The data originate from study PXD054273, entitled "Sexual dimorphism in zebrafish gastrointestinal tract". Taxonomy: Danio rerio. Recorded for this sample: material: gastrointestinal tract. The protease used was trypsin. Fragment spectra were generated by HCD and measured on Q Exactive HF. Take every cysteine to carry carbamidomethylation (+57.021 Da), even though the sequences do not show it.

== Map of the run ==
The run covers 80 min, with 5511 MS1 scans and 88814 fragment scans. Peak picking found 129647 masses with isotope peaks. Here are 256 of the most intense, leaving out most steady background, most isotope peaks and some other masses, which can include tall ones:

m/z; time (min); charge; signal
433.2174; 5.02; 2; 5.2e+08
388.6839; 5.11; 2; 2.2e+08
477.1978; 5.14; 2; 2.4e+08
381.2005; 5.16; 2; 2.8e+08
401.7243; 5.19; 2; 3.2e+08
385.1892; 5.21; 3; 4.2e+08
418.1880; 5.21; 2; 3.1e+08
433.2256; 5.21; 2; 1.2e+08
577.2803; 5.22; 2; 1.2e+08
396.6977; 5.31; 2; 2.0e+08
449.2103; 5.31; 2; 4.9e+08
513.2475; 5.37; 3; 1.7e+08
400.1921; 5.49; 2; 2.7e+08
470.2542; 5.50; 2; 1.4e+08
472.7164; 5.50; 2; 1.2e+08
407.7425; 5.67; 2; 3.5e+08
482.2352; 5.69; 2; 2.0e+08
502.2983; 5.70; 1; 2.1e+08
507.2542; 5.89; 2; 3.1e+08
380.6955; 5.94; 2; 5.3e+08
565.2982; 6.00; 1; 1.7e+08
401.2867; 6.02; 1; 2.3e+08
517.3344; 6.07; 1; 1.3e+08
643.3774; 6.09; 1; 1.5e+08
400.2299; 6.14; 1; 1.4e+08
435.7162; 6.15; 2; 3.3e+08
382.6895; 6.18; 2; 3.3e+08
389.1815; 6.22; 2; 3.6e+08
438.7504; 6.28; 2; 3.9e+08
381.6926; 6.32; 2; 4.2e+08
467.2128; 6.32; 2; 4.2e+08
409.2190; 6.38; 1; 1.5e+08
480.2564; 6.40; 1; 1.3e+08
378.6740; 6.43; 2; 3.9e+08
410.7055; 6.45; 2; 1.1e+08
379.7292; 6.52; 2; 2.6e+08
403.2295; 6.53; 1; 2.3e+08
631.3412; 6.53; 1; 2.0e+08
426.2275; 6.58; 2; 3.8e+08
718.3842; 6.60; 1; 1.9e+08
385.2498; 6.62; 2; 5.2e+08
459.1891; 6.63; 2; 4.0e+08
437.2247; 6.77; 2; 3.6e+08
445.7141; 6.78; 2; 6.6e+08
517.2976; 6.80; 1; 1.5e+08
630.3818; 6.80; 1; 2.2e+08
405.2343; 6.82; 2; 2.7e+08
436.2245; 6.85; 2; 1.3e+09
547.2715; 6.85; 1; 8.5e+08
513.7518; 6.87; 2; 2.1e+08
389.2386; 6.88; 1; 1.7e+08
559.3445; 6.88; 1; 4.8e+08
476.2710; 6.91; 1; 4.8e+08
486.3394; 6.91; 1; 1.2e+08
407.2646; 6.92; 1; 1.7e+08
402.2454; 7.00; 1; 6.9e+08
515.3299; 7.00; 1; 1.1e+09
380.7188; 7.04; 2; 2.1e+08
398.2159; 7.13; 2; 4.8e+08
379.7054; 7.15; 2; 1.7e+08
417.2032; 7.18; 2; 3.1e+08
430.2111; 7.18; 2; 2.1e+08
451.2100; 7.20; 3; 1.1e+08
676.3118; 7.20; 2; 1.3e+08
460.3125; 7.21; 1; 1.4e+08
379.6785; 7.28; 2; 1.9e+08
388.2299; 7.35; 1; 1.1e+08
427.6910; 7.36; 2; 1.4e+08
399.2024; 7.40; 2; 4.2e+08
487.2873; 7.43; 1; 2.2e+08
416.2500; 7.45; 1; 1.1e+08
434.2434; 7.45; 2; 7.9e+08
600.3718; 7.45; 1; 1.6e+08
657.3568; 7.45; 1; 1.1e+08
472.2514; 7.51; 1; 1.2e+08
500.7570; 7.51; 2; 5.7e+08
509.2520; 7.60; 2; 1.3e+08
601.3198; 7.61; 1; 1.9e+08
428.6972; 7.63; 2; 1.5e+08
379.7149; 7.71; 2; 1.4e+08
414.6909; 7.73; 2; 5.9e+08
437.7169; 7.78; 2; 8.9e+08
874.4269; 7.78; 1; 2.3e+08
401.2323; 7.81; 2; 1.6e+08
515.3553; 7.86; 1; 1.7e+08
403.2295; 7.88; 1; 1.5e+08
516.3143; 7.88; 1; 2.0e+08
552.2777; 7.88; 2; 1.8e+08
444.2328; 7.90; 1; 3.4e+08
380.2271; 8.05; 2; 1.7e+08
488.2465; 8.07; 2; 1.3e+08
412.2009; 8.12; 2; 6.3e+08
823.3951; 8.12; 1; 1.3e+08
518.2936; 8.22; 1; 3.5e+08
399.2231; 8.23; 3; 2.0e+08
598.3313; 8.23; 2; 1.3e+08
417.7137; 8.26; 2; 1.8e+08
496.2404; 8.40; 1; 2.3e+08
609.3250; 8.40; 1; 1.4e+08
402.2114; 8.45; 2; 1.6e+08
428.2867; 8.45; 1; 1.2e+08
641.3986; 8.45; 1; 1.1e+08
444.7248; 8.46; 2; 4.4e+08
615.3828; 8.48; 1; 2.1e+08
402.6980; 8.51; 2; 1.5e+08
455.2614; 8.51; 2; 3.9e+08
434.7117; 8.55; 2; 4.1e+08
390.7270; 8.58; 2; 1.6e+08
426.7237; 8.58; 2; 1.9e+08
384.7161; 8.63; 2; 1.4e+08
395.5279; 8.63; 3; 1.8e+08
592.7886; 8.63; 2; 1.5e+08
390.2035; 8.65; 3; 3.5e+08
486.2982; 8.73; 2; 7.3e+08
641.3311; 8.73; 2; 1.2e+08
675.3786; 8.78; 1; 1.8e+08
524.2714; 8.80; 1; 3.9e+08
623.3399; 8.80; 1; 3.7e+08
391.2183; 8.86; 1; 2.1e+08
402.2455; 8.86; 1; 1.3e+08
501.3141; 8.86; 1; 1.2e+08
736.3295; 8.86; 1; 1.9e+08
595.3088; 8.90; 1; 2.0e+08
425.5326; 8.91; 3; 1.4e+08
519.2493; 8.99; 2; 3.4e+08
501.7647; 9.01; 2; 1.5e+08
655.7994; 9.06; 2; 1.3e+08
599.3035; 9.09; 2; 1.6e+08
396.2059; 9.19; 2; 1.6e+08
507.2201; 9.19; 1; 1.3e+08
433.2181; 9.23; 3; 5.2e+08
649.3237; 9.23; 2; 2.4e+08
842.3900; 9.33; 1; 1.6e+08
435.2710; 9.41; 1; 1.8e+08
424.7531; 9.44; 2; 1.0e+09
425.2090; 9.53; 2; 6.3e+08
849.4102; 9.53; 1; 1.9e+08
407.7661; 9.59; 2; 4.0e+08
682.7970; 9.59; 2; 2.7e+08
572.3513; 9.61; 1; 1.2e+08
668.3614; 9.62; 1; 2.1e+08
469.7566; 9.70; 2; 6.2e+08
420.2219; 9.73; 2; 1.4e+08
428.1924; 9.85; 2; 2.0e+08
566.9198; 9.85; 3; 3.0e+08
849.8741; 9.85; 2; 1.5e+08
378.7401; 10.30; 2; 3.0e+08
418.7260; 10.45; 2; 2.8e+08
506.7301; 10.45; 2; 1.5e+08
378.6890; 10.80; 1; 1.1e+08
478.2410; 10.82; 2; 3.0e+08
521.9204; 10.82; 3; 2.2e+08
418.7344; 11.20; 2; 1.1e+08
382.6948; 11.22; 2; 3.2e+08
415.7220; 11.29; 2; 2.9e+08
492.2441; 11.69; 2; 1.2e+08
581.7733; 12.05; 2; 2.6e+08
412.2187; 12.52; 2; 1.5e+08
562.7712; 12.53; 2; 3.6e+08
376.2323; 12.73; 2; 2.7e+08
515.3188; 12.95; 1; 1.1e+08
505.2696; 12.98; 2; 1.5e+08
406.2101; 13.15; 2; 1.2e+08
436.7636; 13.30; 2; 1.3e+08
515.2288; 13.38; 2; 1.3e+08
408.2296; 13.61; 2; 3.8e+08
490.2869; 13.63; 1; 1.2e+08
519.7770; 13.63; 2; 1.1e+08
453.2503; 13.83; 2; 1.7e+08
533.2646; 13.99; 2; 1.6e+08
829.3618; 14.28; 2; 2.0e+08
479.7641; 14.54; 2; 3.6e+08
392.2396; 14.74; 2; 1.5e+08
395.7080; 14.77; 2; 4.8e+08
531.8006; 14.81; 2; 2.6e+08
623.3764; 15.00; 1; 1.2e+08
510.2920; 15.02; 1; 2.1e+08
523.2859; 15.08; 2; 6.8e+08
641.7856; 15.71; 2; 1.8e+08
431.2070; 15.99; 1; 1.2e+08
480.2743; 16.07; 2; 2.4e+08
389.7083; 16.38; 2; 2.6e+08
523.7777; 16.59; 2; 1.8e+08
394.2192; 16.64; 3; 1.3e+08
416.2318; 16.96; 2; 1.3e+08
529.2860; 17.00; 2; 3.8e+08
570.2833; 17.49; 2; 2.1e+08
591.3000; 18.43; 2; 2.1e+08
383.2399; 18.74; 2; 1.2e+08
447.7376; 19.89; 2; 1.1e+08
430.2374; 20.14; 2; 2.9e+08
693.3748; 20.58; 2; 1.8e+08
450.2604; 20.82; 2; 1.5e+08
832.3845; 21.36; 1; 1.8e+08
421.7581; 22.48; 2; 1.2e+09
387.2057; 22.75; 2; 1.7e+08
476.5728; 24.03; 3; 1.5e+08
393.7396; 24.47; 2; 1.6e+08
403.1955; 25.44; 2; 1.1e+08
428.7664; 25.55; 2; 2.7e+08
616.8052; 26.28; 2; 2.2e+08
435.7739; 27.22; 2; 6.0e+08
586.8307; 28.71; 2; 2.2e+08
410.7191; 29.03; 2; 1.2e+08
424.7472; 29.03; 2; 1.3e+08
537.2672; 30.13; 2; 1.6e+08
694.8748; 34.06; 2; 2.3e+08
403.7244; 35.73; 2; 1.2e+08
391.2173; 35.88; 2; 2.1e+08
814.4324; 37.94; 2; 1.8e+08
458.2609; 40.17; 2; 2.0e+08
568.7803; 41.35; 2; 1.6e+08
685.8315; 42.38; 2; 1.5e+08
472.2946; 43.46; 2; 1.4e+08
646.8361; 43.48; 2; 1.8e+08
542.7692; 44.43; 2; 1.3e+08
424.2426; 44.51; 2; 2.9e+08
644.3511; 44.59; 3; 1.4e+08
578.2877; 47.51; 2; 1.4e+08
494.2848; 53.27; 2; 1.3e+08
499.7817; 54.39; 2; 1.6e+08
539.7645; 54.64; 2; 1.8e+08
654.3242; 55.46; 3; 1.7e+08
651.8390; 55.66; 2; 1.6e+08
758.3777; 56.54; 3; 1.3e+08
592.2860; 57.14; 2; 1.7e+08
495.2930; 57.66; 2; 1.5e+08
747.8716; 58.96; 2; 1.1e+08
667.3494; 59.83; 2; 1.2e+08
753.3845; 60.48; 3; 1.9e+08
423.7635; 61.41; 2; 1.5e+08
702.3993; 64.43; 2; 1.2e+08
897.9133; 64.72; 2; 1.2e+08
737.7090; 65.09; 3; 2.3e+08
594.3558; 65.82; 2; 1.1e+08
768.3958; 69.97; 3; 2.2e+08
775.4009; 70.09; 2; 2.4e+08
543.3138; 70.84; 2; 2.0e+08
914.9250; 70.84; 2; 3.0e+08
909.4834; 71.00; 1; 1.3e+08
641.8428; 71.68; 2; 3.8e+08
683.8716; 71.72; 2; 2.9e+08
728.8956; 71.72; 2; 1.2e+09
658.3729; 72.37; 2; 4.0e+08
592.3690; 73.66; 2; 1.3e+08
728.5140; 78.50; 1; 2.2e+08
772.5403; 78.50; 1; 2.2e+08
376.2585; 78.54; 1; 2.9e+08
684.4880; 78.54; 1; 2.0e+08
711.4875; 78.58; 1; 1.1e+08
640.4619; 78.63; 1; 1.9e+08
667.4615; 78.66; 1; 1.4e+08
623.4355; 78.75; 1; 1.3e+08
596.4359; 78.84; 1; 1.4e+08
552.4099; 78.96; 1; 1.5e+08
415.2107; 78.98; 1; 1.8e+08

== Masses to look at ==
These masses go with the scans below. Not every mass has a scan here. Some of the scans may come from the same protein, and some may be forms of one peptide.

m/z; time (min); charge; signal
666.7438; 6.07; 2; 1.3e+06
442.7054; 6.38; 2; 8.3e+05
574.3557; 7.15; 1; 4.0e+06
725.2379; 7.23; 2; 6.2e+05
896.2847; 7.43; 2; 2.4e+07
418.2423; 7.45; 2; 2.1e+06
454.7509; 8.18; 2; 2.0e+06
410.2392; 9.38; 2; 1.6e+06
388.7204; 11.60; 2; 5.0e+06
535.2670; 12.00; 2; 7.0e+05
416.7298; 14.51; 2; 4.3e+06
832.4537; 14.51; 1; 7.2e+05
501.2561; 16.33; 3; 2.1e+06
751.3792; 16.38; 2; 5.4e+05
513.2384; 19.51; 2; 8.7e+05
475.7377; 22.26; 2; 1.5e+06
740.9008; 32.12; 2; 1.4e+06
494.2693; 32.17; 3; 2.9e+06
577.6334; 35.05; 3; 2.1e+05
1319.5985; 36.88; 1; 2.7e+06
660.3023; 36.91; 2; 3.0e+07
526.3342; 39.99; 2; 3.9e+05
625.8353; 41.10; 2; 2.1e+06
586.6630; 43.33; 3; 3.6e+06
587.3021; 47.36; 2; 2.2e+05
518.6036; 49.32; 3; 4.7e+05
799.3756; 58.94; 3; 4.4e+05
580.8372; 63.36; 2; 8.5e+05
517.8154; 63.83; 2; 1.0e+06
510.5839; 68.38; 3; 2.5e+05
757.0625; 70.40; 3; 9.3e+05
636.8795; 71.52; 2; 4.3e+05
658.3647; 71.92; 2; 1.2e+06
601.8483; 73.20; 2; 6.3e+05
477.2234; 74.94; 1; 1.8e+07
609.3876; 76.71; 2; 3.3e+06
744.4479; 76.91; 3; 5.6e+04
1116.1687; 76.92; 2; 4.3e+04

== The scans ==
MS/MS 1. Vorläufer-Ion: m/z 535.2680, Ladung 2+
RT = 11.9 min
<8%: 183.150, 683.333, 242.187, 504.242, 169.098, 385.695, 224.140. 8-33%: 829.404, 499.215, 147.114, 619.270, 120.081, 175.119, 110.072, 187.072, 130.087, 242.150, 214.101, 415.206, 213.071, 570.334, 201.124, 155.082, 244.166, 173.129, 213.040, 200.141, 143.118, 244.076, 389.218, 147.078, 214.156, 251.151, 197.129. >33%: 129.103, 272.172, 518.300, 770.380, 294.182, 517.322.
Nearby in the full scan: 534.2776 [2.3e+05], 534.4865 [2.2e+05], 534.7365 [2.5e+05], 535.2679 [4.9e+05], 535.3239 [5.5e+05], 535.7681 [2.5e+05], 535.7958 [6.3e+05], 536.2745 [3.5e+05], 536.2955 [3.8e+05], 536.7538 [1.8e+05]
Ions assigned: 175.119 [y1] | 187.072 [b2] | 272.172 [y2] | 385.695 [y7++] | 499.215 [internal PASQD] | 683.333 [b7] | 770.380 [y7]
Proposed sequence: DAIPASQDPR, 99%
Source protein: Mitochondrial 2-oxodicarboxylate carrier (slc25a21, Q08C83)

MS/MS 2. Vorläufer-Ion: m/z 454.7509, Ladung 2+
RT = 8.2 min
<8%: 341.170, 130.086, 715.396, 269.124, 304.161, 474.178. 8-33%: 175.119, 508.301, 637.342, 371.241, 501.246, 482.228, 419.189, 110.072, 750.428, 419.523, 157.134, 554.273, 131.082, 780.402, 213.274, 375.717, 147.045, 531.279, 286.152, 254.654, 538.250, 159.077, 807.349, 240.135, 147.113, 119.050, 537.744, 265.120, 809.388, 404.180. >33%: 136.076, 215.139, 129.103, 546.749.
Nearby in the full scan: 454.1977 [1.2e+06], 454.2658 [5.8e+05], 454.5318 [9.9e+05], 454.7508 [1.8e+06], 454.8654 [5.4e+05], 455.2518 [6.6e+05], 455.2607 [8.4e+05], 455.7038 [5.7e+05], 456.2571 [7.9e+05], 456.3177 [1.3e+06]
Ions assigned: 110.072 [imm H] | 131.082 [a2] | 159.077 [b2] | 175.119 [y1] | 254.654 [y4++] | 371.241 [y3] | 375.717 [y6++] | 508.301 [y4] | 637.342 [y5] | 750.428 [y6]
Proposed sequence: SAIEHPVR, 99%
Source protein: Transmembrane 9 superfamily member (tm9sf2, Q7ZUF5)

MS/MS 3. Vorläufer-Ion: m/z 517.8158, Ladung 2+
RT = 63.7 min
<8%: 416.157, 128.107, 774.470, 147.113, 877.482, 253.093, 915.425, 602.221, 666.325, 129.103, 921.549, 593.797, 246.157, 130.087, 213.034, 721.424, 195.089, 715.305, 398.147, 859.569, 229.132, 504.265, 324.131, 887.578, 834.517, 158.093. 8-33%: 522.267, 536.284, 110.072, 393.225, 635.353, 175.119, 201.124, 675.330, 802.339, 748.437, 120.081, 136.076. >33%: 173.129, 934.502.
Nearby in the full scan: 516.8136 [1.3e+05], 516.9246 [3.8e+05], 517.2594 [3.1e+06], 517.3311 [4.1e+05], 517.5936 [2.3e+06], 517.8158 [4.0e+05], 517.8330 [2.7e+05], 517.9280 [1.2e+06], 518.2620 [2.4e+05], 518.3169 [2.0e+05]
Ions assigned: 129.103 [y1-H2O] | 130.087 [y1-NH3] | 136.076 [imm Y] | 147.113 [y1] | 173.129 [a2] | 201.124 [b2] | 721.424 [y6] | 834.517 [y7] | 921.549 [y8]
Proposed sequence: LSLNYLIAK, 98%
Source protein: GRAM domain-containing protein 4 isoform X1 (gramd4b, A0A8M2BA25)
Probably co-isolated: SIYDHGELLEFAR [z=3] - 175.119 [y1] | 246.157 [y2] | 393.225 [y3] | 522.267 [y4] | 635.353 [y5] | 748.437 [y6] | 802.339 [b7] | 877.482 [y7] | 915.425 [b8] | 934.502 [y8]

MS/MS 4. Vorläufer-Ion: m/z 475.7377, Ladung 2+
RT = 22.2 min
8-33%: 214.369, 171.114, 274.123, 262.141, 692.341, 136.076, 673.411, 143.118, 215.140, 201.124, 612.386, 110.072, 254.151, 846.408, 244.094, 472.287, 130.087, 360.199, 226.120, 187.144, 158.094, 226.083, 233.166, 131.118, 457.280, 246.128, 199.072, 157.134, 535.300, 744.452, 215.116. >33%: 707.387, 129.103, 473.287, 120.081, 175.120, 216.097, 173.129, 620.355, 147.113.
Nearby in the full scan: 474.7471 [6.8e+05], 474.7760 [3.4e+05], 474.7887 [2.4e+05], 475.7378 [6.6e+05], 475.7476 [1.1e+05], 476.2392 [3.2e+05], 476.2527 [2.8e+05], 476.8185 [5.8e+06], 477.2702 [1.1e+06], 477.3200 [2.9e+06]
Ions assigned: 120.081 [imm F] | 158.094 [y1-NH3] | 175.120 [y1] | 216.097 [a2] | 226.083 [b2-H2O] | 244.094 [b2] | 360.199 [y3] | 473.287 [y4] | 620.355 [y5] | 707.387 [y6]
Proposed sequence: NESFLNAR, 99%
Source protein: Uncharacterized protein isoform X1 (zgc:136872, A0AC58HNJ4)

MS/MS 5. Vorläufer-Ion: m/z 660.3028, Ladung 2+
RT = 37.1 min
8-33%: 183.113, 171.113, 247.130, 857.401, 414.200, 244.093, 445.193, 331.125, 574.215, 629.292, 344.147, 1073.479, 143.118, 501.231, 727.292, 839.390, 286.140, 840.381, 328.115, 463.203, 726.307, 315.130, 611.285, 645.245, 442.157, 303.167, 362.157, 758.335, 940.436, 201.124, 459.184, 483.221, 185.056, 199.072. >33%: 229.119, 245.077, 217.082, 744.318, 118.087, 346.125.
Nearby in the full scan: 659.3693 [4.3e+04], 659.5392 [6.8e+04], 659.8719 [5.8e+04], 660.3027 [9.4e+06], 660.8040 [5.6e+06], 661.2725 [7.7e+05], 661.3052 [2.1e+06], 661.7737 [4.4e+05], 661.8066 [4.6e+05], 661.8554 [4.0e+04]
Ions assigned: 118.087 [y1] | 143.118 [a2] | 171.113 [b2] | 199.072 [internal TD-H2O] | 217.082 [internal TD] | 229.119 [y2-H2O] | 244.093 [internal DQ] | 245.077 [internal DE] | 247.130 [y2] | 286.140 [b3] | 315.130 [internal ADQ] | 328.115 [internal TDE-H2O] | 331.125 [internal DQS] | 344.147 [y3-H2O] | 346.125 [internal TDE] | 362.157 [y3] | 414.200 [b4] | 445.193 [y4-H2O] | 459.184 [internal DQSQ] | 463.203 [y4] | 483.221 [b5-H2O] | 501.231 [b5] | 611.285 [b6-H2O] | 629.292 [b6] | 726.307 [b7-H2O] | 727.292 [b7-NH3] | 744.318 [b7] | 839.390 [b8-H2O] | 840.381 [b8-NH3] | 857.401 [b8] | 940.436 [b9-H2O] | 1073.479 [b10]
Proposed sequence: VADQSQDITDEV, 99%
Source protein: Transmembrane 4 L six family member 4 (tm4sf4, Q6DBQ4)

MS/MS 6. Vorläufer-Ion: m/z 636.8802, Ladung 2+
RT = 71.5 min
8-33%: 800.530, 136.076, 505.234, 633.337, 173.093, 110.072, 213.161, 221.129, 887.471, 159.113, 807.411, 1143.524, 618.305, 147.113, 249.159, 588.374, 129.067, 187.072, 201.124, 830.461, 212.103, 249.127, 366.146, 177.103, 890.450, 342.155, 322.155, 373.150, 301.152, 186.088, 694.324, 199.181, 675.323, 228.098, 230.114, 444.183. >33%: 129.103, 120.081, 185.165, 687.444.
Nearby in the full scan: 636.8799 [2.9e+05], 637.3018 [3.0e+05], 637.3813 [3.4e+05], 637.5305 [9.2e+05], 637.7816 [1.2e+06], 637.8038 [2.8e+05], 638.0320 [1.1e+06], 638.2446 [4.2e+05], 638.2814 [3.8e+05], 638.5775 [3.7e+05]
Ions assigned: 129.103 [y1-H2O] | 147.113 [y1] | 228.098 [b3-H2O] | 588.374 [y5] | 687.444 [y6] | 800.530 [y7]
Proposed sequence: SSANLLVSLIQK, 90%
Source protein: Uncharacterized protein isoform X1 (zgc:136872, A0AC58HNJ4)

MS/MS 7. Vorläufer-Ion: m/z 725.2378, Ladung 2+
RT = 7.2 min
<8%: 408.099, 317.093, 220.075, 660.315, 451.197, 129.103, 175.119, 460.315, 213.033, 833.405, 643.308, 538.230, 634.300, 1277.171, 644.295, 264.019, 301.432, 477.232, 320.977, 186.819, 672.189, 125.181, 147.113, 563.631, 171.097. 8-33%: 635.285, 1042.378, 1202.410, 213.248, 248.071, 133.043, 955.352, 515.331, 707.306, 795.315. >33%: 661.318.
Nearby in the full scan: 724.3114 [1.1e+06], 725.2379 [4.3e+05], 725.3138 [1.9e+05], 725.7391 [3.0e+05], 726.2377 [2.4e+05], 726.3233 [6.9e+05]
Ions assigned: 129.103 [y1-H2O] | 133.043 [imm C(cam)] | 147.113 [y1] | 220.075 [a2] | 248.071 [b2] | 408.099 [b3] | 451.197 [y4] | 538.230 [y5] | 635.285 [y6] | 795.315 [y7] | 955.352 [y8] | 1042.378 [y9] | 1202.410 [y10]
Proposed sequence: SCCSCCPSGCSK, 99%
Source protein: Metallothionein-2 (mt2, Q7ZSY6) (or a close relative)

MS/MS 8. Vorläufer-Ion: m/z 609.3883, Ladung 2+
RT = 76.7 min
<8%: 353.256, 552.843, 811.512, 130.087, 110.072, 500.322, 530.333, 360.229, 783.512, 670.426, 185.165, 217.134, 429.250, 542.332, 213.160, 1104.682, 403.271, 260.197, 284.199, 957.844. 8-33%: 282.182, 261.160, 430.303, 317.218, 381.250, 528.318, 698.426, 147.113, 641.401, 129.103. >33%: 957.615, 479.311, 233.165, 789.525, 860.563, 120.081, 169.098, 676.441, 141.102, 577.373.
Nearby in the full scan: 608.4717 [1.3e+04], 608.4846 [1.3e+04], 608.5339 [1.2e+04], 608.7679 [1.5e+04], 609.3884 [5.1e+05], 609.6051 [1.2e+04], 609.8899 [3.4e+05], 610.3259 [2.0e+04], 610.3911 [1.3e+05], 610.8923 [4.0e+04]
Ions assigned: 120.081 [imm F] | 129.103 [y1-H2O] | 130.087 [y1-NH3] | 141.102 [internal PA-CO] | 147.113 [y1] | 169.098 [internal PA] | 185.165 [internal LV-CO] | 213.160 [internal LV] | 233.165 [a2] | 260.197 [y2] | 261.160 [b2] | 282.182 [internal PAL] | 284.199 [internal ALV] | 317.218 [y3] | 360.229 [internal LVF] | 381.250 [internal PALV] | 429.250 [b4] | 430.303 [y4] | 479.311 [y9++] | 528.318 [internal PALVF] | 542.332 [b5] | 552.843 [y10++] | 577.373 [y5] | 641.401 [b6] | 676.441 [y6] | 789.525 [y7] | 860.563 [y8] | 957.615 [y9] | 1104.682 [y10]
Proposed sequence: IFPALVFLGLK, 99%
Source protein: Transmembrane 4 L six family member 4 (tm4sf4, Q6DBQ4)

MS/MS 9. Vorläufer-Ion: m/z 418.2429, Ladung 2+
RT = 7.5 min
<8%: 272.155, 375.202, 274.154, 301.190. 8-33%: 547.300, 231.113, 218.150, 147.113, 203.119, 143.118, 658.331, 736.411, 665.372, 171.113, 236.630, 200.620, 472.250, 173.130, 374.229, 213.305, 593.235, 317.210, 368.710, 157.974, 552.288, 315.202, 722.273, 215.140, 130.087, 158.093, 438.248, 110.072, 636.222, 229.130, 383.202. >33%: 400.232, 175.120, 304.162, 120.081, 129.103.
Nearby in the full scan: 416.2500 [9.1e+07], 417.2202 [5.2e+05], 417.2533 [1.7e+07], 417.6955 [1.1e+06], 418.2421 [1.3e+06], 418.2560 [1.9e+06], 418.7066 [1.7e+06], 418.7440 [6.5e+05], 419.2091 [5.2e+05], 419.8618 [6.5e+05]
Ions assigned: 110.072 [imm H] | 129.103 [y1-H2O] | 130.087 [y1-NH3] | 143.118 [a2] | 147.113 [y1] | 171.113 [b2] | 301.190 [y3] | 368.710 [y7++] | 438.248 [y4] | 552.288 [y5] | 665.372 [y6] | 736.411 [y7]
Proposed sequence: VALNHGPK, 99%
Source protein: Transmembrane 4 L six family member 4 (tm4sf4, Q6DBQ4)

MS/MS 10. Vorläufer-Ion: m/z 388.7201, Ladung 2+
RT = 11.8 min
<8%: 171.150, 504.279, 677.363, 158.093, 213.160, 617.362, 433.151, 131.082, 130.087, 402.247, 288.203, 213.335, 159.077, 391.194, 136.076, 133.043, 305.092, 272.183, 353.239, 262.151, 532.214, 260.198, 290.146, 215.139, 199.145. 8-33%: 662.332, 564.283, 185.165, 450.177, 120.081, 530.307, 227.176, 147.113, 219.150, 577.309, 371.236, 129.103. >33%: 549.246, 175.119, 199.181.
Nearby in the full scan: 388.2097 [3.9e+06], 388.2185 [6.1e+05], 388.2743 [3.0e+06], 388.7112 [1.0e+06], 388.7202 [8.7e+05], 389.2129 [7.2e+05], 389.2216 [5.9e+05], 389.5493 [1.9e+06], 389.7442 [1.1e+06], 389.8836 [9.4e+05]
Ions assigned: no assignments
Proposed sequence: none found

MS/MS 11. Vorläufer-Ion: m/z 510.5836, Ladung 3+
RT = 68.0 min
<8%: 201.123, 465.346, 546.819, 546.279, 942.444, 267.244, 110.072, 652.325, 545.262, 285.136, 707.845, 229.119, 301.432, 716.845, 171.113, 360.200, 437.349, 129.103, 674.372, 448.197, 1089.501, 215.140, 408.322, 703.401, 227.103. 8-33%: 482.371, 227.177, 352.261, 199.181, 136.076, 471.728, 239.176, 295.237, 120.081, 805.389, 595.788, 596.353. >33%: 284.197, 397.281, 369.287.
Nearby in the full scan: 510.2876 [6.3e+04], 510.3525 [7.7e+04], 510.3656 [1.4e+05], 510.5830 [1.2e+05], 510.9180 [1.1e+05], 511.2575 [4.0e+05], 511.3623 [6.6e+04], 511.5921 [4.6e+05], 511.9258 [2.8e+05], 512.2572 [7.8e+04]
Ions assigned: 110.072 [imm H] | 120.081 [imm F] | 136.076 [imm Y] | 285.136 [b2] | 360.200 [y3] | 448.197 [b3] | 546.279 [y4] | 674.372 [b5]
Proposed sequence: FHYILYM(ox)WQGR, 90%
Source protein: Villin-1 (vil1, F1QVU3)

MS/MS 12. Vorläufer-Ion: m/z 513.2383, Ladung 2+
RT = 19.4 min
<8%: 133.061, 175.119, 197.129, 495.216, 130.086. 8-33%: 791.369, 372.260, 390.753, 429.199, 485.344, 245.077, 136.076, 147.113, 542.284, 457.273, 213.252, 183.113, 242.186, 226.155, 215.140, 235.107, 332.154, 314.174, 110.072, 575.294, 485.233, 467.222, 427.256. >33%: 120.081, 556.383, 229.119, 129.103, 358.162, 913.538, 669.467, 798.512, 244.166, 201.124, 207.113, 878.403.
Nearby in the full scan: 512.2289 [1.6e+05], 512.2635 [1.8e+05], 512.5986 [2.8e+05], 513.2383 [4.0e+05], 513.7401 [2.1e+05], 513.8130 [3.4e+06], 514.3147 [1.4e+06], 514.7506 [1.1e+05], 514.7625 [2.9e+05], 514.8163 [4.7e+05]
Ions assigned: 120.081 [imm F] | 129.103 [y1-H2O] | 130.086 [y1-NH3] | 147.113 [y1] | 207.113 [a2] | 235.107 [b2] | 575.294 [y4] | 791.369 [y6] | 878.403 [y7]
Proposed sequence: FSSENWQK, 99%
Source protein: a variant or close relative of Putative protein-lysine deacylase ABHD14B (abhd14b, Q7T387)
Probably co-isolated: LDEIALKPK [z=2] - 229.119 [b2] | 244.166 [y2] | 358.162 [b3] | 372.260 [y3] | 485.344 [y4] | 542.284 [b5] | 556.383 [y5] | 669.467 [y6] | 798.512 [y7] | 913.538 [y8]

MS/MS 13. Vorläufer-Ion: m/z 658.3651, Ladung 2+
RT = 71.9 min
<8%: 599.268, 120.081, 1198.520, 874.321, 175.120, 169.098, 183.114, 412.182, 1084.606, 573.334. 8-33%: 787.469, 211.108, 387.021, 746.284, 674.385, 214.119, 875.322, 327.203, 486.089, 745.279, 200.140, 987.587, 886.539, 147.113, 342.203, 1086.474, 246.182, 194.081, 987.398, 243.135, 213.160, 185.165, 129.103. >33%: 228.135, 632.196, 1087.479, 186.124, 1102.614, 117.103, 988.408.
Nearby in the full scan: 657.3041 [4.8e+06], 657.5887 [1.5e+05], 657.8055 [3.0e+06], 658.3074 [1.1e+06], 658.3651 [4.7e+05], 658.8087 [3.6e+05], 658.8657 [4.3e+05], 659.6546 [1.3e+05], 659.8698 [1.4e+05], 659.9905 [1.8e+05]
Ions assigned: 175.120 [y1] | 186.124 [a2] | 214.119 [b2] | 412.182 [b4-H2O] | 573.334 [y5] | 674.385 [y6] | 787.469 [y7] | 886.539 [y8] | 987.587 [y9] | 1084.606 [y10-H2O] | 1102.614 [y10]
Proposed sequence: NVDTVLTELGVR, 99%
Source protein: Exocyst complex component 5 (exoc5, B0BLY0)

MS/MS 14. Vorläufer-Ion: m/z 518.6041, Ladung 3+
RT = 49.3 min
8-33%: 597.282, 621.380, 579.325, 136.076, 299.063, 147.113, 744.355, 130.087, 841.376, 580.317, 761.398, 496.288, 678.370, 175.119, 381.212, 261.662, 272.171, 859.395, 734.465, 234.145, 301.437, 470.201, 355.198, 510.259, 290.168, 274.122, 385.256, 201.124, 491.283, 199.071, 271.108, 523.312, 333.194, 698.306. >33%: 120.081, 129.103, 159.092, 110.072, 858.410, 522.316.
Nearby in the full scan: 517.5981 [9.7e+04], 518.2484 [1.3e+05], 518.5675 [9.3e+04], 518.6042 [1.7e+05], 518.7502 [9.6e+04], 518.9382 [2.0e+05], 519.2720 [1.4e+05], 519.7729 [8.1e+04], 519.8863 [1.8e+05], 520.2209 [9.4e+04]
Ions assigned: 120.081 [imm F] | 129.103 [y1-H2O] | 130.087 [y1-NH3] | 147.113 [y1] | 201.124 [internal VT] | 234.145 [y2] | 290.168 [b6-H2O++] | 355.198 [internal PGVT] | 381.212 [y3] | 496.288 [b5] | 510.259 [y4] | 579.325 [b6-H2O] | 580.317 [b6-NH3] | 597.282 [y5] | 744.355 [y6] | 841.376 [y7-NH3] | 858.410 [y7]
Proposed sequence: KNPGVTVNFSEFSK, 99%
Source protein: High mobility group protein B3b (hmgb3b, Q567G0)

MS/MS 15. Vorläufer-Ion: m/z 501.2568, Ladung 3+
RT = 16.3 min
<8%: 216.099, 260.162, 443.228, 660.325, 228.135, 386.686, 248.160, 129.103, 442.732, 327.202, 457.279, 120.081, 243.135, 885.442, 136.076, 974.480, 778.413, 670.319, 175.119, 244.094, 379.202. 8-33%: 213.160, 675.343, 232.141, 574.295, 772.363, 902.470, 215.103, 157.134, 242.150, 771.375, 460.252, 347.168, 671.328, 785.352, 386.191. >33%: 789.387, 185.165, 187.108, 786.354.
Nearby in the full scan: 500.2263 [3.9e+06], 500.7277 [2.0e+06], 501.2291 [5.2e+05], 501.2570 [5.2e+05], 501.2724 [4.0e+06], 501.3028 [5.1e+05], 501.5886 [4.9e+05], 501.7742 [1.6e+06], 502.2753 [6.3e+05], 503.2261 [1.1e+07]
Ions assigned: 136.076 [imm Y] | 157.134 [a2] | 175.119 [y1] | 232.141 [y2] | 660.325 [y5] | 974.480 [y8]
Proposed sequence: ALNSAATNVYQHGR, 90%
Source protein: Transmembrane protein 245 isoform X1 (tmem245, A0A8M1PSG2)

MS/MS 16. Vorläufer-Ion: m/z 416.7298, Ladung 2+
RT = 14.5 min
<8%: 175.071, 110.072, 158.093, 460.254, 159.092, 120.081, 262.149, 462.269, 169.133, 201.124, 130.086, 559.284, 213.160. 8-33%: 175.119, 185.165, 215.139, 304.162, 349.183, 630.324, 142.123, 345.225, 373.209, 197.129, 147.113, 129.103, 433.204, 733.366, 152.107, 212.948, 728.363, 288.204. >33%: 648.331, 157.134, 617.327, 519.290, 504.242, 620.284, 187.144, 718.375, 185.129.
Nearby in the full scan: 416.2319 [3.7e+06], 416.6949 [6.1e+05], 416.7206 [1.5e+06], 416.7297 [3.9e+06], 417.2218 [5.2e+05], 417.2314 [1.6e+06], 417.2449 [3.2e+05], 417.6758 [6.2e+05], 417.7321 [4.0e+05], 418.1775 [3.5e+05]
Ions assigned: 157.134 [a2] | 158.093 [y1-NH3] | 175.071 [internal SS] | 175.119 [y1] | 185.129 [b2] | 201.124 [internal LS] | 262.149 [y2] | 349.183 [y3] | 462.269 [y4] | 519.290 [y5] | 630.324 [y6-H2O] | 648.331 [y6]
Proposed sequence: ALEGLSSR, 98%
Source protein: Phosphatidate cytidylyltransferase (cds1, A0A8M1Q7N6)

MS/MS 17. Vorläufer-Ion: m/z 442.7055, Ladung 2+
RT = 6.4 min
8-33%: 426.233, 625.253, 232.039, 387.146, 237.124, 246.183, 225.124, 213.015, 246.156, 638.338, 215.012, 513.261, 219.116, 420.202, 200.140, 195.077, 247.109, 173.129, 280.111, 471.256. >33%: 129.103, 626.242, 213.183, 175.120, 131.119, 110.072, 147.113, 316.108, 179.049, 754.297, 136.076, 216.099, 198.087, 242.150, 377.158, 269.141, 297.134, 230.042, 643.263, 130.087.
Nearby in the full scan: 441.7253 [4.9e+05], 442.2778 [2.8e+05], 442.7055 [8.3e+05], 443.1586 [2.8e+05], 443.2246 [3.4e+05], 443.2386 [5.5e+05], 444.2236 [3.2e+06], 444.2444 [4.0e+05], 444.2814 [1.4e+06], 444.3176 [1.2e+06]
Ions assigned: 110.072 [imm H] | 179.049 [y1] | 225.124 [b2-NH3] | 242.150 [b2] | 316.108 [y2] | 387.146 [y3] | 626.242 [y5-NH3] | 643.263 [y5] | 754.297 [y6-NH3]
Proposed sequence: LQQQAHC, 98%
Source protein: Proline-, glutamic acid- and leucine-rich protein 1 (pelp1, A0AA52KV99)

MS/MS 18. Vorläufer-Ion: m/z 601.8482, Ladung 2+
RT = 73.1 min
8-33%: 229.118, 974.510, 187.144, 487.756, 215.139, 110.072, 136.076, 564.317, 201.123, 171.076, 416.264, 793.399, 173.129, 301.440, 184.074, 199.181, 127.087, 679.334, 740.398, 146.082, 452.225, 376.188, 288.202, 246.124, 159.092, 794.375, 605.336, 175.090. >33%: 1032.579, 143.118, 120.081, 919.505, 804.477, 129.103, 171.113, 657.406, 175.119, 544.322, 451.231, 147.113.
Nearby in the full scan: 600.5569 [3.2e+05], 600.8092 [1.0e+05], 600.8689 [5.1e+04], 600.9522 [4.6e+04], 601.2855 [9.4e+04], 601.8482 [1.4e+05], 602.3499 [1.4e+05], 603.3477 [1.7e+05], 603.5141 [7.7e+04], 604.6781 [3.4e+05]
Ions assigned: 120.081 [imm F] | 143.118 [a2] | 171.113 [b2] | 175.119 [y1] | 201.123 [internal LD-CO] | 229.118 [internal LD] | 288.202 [y2] | 376.188 [internal LDF] | 416.264 [y3] | 544.322 [y4] | 657.406 [y5] | 804.477 [y6] | 919.505 [y7] | 1032.579 [y8]
Proposed sequence: AVLDFLQQLR, 99%
Source protein: Putative protein-lysine deacylase ABHD14B (abhd14b, Q7T387)

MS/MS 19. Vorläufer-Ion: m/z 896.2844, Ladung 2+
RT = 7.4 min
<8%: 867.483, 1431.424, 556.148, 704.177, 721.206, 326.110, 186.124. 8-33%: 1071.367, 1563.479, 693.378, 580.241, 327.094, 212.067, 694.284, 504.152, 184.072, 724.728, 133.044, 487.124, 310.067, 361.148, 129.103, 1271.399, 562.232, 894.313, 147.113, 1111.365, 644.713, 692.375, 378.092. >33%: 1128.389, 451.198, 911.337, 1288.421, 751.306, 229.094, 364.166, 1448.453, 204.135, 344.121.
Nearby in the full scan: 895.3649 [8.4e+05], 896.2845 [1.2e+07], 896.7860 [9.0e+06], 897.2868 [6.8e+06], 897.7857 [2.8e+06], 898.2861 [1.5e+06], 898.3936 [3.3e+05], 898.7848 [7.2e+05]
Ions assigned: 129.103 [y1-H2O] | 133.044 [imm C(cam)] | 147.113 [y1] | 186.124 [y2-H2O] | 204.135 [y2] | 212.067 [b2-NH3] | 229.094 [b2] | 326.110 [b3-H2O] | 327.094 [b3-NH3] | 344.121 [b3] | 364.166 [y3] | 378.092 [internal CCG] | 451.198 [y4] | 487.124 [b4-NH3] | 504.152 [b4] | 562.232 [y5-H2O] | 580.241 [y5] | 644.713 [y11++] | 694.284 [y6] | 704.177 [b6-NH3] | 721.206 [b6] | 724.728 [y12++] | 751.306 [y7] | 894.313 [y8-NH3] | 911.337 [y8] | 1071.367 [y9] | 1111.365 [y10-NH3] | 1128.389 [y10] | 1271.399 [y11-NH3] | 1288.421 [y11] | 1431.424 [y12-NH3] | 1448.453 [y12] | 1563.479 [y13]
Proposed sequence: NNDCCGCCGNESCGK, 99%
Source protein: Transmembrane 4 L six family member 4 (tm4sf4, Q6DBQ4)

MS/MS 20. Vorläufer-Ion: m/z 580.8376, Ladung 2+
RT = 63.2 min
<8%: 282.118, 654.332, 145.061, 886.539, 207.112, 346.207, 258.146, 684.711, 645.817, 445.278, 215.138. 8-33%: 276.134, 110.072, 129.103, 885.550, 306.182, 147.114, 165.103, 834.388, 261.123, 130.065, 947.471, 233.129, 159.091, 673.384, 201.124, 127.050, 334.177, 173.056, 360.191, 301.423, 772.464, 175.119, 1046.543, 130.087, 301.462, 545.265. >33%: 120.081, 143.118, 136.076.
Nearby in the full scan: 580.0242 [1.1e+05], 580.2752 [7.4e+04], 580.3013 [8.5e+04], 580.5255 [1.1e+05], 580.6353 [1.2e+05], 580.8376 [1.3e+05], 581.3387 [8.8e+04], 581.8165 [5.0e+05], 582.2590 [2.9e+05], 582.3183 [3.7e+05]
Ions assigned: 120.081 [imm F] | 129.103 [y1-H2O] | 130.087 [y1-NH3] | 147.114 [y1] | 258.146 [y2-NH3] | 276.134 [b2] | 346.207 [y3] | 445.278 [y4] | 673.384 [y6] | 772.464 [y7] | 885.550 [y8]
Proposed sequence: FQLVLDVAQK, 99%
Source protein: GRAM domain-containing protein 4 isoform X1 (gramd4b, A0A8M2BA25)

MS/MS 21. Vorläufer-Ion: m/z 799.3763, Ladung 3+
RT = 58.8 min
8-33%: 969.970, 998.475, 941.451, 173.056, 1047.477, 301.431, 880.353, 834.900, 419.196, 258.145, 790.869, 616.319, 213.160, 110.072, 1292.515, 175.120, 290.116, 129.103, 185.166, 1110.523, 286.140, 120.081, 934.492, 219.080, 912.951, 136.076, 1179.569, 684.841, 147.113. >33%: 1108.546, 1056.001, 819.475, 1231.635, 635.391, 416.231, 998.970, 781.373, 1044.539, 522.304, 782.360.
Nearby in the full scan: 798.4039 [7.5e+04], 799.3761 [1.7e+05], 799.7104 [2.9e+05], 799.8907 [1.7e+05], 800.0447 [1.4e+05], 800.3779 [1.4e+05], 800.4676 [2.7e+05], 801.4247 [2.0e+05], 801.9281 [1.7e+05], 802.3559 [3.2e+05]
Ions assigned: no assignments
Proposed sequence: no peptide assigned

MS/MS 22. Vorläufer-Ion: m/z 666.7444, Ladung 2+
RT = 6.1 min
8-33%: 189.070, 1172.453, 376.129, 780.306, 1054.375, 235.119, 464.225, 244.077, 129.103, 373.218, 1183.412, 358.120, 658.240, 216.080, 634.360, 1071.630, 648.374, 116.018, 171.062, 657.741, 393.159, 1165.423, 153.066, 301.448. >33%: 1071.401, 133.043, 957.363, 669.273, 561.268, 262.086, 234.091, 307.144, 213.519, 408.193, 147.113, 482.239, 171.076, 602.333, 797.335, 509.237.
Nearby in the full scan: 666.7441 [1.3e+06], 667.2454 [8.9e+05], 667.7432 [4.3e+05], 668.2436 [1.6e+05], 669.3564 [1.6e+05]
Ions assigned: 129.103 [y1-H2O] | 133.043 [a1] | 147.113 [y1] | 234.091 [a2] | 244.077 [b2-H2O] | 262.086 [b2] | 307.144 [y2] | 358.120 [b3-H2O] | 376.129 [b3] | 408.193 [y3] | 509.237 [y4] | 657.741 [prec-H2O++] | 658.240 [prec-NH3++] | 669.273 [y5] | 780.306 [y6-NH3] | 797.335 [y6] | 957.363 [y7] | 1054.375 [y8-NH3] | 1071.401 [y8] | 1172.453 [y9]
Proposed sequence: CTNCQCTTCK, 99%
Source protein: Metallothionein-2 (mt2, Q7ZSY6) (or a close relative)

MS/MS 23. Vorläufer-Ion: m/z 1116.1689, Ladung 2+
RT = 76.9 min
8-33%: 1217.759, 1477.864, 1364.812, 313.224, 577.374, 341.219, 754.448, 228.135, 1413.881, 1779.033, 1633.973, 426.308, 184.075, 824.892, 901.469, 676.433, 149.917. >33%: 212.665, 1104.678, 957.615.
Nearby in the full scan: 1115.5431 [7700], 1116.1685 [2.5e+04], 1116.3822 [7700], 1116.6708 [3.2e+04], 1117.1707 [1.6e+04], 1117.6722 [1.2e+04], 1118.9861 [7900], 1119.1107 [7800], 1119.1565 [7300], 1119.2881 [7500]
Relative to scan 8, this peptide measures about 1013.56 Da heavier. Recurring here: scan 8's y5, y6, y9 and y10.
Ions assigned: 228.135 [b3] | 313.224 [a4] | 341.219 [b4] | 577.374 [y5] | 676.433 [y6] | 754.448 [b9] | 957.615 [y9] | 1104.678 [y10] | 1217.759 [y11] | 1364.812 [y12] | 1413.881 [y13-CH4SO] | 1477.864 [y13] | 1633.973 [y15]
Proposed sequence: LGGILGSGVLM(ox)IFPALVFLGLK, 90%
Source protein: Transmembrane 4 L six family member 4 (tm4sf4, Q6DBQ4)

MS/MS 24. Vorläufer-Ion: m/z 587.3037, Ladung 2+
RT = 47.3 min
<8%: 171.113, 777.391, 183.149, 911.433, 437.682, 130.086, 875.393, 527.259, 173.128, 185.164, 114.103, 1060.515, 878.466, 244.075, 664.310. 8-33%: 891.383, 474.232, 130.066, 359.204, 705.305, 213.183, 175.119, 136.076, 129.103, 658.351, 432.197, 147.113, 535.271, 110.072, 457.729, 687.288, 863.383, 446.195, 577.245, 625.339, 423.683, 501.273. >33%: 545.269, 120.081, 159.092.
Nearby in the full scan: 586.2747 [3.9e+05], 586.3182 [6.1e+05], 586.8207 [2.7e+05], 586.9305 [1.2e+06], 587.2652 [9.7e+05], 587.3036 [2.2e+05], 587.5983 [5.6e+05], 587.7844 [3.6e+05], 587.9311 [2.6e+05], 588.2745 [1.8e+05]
Ions assigned: 120.081 [imm F] | 129.103 [y1-H2O] | 130.086 [y1-NH3] | 136.076 [imm Y] | 147.113 [y1] | 171.113 [b2] | 625.339 [y5] | 1060.515 [y9]
Proposed sequence: LGSYQFALM(ox)K, 90%
Source protein: Organic solute transporter subunit alpha (slc51a, Q66I08)

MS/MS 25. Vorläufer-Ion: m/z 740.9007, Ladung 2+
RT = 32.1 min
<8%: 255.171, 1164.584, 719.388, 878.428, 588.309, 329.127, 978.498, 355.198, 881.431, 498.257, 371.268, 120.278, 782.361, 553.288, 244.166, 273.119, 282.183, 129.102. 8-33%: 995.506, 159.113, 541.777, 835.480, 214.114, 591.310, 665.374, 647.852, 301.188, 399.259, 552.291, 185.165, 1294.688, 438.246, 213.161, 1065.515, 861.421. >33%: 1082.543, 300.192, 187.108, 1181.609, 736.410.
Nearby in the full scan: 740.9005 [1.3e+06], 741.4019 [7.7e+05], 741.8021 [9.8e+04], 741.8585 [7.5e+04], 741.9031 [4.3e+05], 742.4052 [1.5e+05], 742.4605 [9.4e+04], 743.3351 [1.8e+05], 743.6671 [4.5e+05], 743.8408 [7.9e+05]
Relative to scan 9, the neutral mass is about 645.32 Da heavier. Shared peaks include that scan's y3, y4, y5, y6 and y7.
Ions assigned: 129.102 [y1-H2O] | 159.113 [a2] | 185.165 [internal VI-CO] | 187.108 [b2] | 213.161 [internal VI] | 244.166 [y2] | 282.183 [b3-H2O] | 300.192 [b3] | 301.188 [y3] | 371.268 [a4] | 399.259 [b4] | 438.246 [y4] | 498.257 [y9++] | 541.777 [y10++] | 552.291 [y5] | 591.310 [y11++] | 647.852 [y12++] | 665.374 [y6] | 719.388 [y7-NH3] | 736.410 [y7] | 835.480 [y8] | 995.506 [y9] | 1065.515 [y10-NH3] | 1082.543 [y10] | 1164.584 [y11-NH3] | 1181.609 [y11] | 1294.688 [y12]
Proposed sequence: SVIVSCVALNHGPK, 99%
Source protein: Transmembrane 4 L six family member 4 (tm4sf4, Q6DBQ4)

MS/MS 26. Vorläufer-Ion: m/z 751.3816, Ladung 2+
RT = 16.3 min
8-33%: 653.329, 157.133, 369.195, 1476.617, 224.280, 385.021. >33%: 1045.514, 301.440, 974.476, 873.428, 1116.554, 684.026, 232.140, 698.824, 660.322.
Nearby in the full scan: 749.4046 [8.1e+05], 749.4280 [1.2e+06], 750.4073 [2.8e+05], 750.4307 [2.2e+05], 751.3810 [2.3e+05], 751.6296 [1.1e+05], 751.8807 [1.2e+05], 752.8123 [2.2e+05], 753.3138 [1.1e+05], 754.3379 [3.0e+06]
Same neutral mass as scan 15, in a different charge state and at about the same time. Recurring here: scan 15's y2, y5 and y8.
Ions assigned: 157.133 [a2] | 232.140 [y2] | 369.195 [y3] | 660.322 [y5] | 873.428 [y7] | 974.476 [y8] | 1045.514 [y9] | 1116.554 [y10]
Proposed sequence: ALNSAATNVYQHGR, 99%
Source protein: Transmembrane protein 245 isoform X1 (tmem245, A0A8M1PSG2)

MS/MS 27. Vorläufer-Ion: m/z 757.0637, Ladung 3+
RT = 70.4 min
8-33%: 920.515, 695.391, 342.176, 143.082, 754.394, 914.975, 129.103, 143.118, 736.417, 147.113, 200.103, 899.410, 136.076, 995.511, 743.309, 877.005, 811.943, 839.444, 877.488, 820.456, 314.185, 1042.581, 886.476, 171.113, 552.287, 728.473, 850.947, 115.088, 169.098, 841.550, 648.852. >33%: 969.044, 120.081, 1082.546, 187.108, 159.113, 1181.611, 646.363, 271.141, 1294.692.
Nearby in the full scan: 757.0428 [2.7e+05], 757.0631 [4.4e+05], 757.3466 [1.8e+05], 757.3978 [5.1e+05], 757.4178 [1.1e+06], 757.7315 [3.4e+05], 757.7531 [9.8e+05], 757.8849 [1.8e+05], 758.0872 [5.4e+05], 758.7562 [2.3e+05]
Against scan 25, the neutral mass is about 788.38 Da heavier. The peaks in common include that scan's y5, y7, y9, y10, y11 and y12.
Ions assigned: 115.088 [a2] | 129.103 [y1-H2O] | 136.076 [imm Y] | 143.082 [b2] | 147.113 [y1] | 200.103 [internal AAG] | 271.141 [b4] | 314.185 [a5] | 342.176 [b5] | 552.287 [y5] | 736.417 [y7] | 850.947 [y16++] | 886.476 [y17++] | 914.975 [y18++] | 995.511 [y9] | 1082.546 [y10] | 1181.611 [y11] | 1294.692 [y12]
Proposed sequence: AAAGAVGAGYSVIVSCVALNHGPK, 99%
Source protein: Transmembrane 4 L six family member 4 (tm4sf4, Q6DBQ4)

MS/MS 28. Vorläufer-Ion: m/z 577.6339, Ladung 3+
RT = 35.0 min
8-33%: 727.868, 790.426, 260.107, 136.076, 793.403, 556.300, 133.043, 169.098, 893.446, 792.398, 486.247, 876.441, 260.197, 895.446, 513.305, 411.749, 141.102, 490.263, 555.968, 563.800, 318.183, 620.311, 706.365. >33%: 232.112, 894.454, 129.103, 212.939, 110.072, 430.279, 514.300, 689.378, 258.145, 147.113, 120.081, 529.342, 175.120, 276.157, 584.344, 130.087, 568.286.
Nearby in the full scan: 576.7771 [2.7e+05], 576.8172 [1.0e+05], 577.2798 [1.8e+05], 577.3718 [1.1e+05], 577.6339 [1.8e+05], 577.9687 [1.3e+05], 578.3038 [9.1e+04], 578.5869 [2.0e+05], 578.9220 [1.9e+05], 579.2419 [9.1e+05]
Ions assigned: 133.043 [imm C(cam)] | 169.098 [b2-NH3] | 175.120 [y1] | 430.279 [y4] | 513.305 [b5] | 529.342 [y5] | 584.344 [b6] | 689.378 [y6] | 790.426 [y7]
Proposed sequence: KGDVLANQDTCVAALR, 90%
Source protein: Proline-, glutamic acid- and leucine-rich protein 1 (pelp1, A0AA52KV99)

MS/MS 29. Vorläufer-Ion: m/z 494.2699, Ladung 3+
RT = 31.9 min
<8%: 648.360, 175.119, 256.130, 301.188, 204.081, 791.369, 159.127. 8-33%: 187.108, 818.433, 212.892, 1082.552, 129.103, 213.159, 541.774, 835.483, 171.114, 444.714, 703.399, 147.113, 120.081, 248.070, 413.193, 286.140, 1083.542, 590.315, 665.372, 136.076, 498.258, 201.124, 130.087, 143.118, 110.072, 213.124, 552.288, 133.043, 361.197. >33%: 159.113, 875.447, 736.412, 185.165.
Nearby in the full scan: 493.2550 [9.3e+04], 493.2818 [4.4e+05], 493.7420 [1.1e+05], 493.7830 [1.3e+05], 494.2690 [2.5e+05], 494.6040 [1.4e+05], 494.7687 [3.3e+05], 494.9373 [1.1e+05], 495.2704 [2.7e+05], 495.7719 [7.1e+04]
The same neutral mass as scan 25, in a different charge state and at about the same time. Shared peaks include that scan's y3, y5, y6, y7, y8, y9++, y10 and y10++.
Ions assigned: 110.072 [imm H] | 129.103 [y1-H2O] | 130.087 [y1-NH3] | 133.043 [imm C(cam)] | 143.118 [internal VA-CO] | 147.113 [y1] | 159.113 [a2] | 171.114 [internal VA] | 185.165 [internal VI-CO] | 187.108 [b2] | 213.159 [internal VI] | 248.070 [internal SC] | 301.188 [y3] | 498.258 [y9++] | 541.774 [y10++] | 552.288 [y5] | 665.372 [y6] | 736.412 [y7] | 835.483 [y8] | 1082.552 [y10]
Proposed sequence: SVIVSCVALNHGPK, 99%
Source protein: Transmembrane 4 L six family member 4 (tm4sf4, Q6DBQ4)

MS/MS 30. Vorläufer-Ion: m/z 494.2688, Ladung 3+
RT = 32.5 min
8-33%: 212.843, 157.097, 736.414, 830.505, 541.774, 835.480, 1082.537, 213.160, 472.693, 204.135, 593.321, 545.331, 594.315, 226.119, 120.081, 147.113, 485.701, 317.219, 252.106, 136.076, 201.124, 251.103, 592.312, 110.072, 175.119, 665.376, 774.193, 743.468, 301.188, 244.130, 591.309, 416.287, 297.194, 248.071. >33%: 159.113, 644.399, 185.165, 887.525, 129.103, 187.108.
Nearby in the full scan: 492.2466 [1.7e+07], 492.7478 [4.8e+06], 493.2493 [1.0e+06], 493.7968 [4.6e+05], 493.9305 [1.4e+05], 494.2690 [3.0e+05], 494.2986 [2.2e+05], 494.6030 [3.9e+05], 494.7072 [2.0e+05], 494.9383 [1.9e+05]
Same neutral mass as scan 25, at another charge and at about the same time. Recurring here: that scan's b2, y3, y6, y7, y8, y10, y10++ and y11++.
Ions assigned: 110.072 [imm H] | 129.103 [y1-H2O] | 147.113 [y1] | 159.113 [a2] | 187.108 [b2] | 301.188 [y3] | 541.774 [y10++] | 591.309 [y11++] | 665.376 [y6] | 736.414 [y7] | 835.480 [y8] | 1082.537 [y10]
Proposed sequence: SVIVSCVALNHGPK, 99%
Source protein: Transmembrane 4 L six family member 4 (tm4sf4, Q6DBQ4)

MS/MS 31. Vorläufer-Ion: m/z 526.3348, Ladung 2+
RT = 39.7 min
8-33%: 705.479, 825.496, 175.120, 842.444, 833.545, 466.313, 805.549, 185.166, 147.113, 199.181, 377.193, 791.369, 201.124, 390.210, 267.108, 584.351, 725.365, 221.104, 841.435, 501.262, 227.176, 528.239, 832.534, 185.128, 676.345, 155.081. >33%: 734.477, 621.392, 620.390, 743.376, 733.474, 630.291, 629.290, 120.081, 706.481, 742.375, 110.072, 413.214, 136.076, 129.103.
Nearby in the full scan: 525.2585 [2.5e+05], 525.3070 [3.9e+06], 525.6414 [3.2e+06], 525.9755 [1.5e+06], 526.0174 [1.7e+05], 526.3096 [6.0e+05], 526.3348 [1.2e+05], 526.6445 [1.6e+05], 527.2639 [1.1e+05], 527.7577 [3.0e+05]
Ions assigned: 175.120 [y1] | 199.181 [a2] | 227.176 [b2] | 584.351 [y5] | 825.496 [y8]
Proposed sequence: LLAAVVVNPR, 90%
Source protein: THO complex subunit 5 homolog (thoc5, Q6NY52)
Probably co-isolated: VRPIPGLVLTDHEK [z=3] - 147.113 [y1] | 413.214 [y3] | 466.313 [b4] | 528.239 [y4] | 620.390 [b6] | 629.290 [y5] | 733.474 [b7] | 742.375 [y6] | 841.435 [y7]

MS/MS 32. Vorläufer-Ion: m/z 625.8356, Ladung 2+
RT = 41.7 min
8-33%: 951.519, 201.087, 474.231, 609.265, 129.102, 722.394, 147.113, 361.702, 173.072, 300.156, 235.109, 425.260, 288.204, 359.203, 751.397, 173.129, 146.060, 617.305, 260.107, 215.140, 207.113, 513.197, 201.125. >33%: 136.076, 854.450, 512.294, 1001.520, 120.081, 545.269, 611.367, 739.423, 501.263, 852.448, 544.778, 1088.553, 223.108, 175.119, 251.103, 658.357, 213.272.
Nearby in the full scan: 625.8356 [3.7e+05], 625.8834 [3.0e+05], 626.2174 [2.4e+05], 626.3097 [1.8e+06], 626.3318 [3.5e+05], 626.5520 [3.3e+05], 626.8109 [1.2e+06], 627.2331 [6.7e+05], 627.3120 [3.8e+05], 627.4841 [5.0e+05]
Ions assigned: 129.102 [y1-H2O] | 136.076 [imm Y] | 147.113 [y1] | 201.087 [b2] | 300.156 [b3] | 751.397 [y6] | 852.448 [y7] | 951.519 [y8]
Proposed sequence: EAVVTAQEYLK, 99%
Source protein: Villin-1 (vil1, F1QVU3)

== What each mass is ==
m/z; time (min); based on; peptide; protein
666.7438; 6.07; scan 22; CTNCQCTTCK; mt2 (or a close relative)
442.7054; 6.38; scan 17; LQQQAHC; pelp1
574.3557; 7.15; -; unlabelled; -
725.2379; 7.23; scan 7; SCCSCCPSGCSK; mt2 (or a close relative)
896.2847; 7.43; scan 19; NNDCCGCCGNESCGK; tm4sf4
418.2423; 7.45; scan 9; VALNHGPK; tm4sf4
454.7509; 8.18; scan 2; SAIEHPVR; tm9sf2
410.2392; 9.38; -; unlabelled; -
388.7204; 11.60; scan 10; unlabelled; -
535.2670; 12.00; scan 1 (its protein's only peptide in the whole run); DAIPASQDPR; slc25a21 (rests on one peptide)
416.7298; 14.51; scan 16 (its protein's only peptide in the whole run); ALEGLSSR; cds1 (rests on one peptide)
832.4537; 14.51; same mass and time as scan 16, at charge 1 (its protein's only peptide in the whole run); ALEGLSSR; cds1 (rests on one peptide)
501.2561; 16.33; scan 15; ALNSAATNVYQHGR; tmem245
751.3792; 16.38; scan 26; ALNSAATNVYQHGR; tmem245
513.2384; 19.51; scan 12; FSSENWQK; a variant or close relative of abhd14b
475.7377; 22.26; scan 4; NESFLNAR; Uncharacterized protein isoform X1 (A0AC58HNJ4)
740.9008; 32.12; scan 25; SVIVSCVALNHGPK; tm4sf4
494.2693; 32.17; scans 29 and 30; SVIVSCVALNHGPK; tm4sf4
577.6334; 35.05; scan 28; KGDVLANQDTCVAALR; pelp1
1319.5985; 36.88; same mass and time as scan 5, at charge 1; VADQSQDITDEV; tm4sf4
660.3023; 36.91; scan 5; VADQSQDITDEV; tm4sf4
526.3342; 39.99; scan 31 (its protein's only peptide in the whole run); LLAAVVVNPR; thoc5 (rests on one peptide)
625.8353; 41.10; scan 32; EAVVTAQEYLK; vil1
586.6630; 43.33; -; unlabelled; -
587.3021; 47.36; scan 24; LGSYQFALM(ox)K; slc51a
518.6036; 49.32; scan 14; KNPGVTVNFSEFSK; hmgb3b
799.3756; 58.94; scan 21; unlabelled; -
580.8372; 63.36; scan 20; FQLVLDVAQK; gramd4b
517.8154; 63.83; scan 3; LSLNYLIAK; gramd4b
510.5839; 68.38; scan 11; FHYILYM(ox)WQGR; vil1
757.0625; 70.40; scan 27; AAAGAVGAGYSVIVSCVALNHGPK; tm4sf4
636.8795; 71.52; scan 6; SSANLLVSLIQK; Uncharacterized protein isoform X1 (A0AC58HNJ4)
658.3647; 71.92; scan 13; NVDTVLTELGVR; exoc5
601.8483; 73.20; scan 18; AVLDFLQQLR; abhd14b
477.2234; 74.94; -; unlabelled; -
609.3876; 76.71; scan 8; IFPALVFLGLK; tm4sf4
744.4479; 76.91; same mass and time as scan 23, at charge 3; LGGILGSGVLM(ox)IFPALVFLGLK; tm4sf4
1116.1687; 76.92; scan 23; LGGILGSGVLM(ox)IFPALVFLGLK; tm4sf4

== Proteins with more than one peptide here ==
- Scans 3 and 20: 2 peptides of GRAM domain-containing protein 4 isoform X1 (gramd4b, A0A8M2BA25). These scans cover residues 288-296 and 325-334 of its 645 residues.
- Scans 4 and 6: 2 peptides of Uncharacterized protein isoform X1 (zgc:136872, A0AC58HNJ4). These scans cover residues 402-413 and 459-466 of its 693 residues.
- Scans 5, 8, 9, 19, 23, 25, 27, 29 and 30: 7 peptides of Transmembrane 4 L six family member 4 (tm4sf4, Q6DBQ4). These scans cover residues 35-46, 49-85 and 96-119 of its 198 residues.
- Scans 7 and 22: 2 peptides of Metallothionein-2 (mt2, Q7ZSY6). These scans cover residues 20-29 and 31-42 of its 60 residues. Each could also come from a close relative.
- Scans 11 and 32: 2 peptides of Villin-1 (vil1, F1QVU3). These scans cover residues 441-451 and 675-685 of its 834 residues.
- Scans 12 and 18: 2 peptides of Putative protein-lysine deacylase ABHD14B (abhd14b, Q7T387) or of its close relatives.
- Scans 17 and 28: 2 peptides of Proline-, glutamic acid- and leucine-rich protein 1 (pelp1, A0AA52KV99). These scans cover residues 476-491 and 523-529 of its 1212 residues.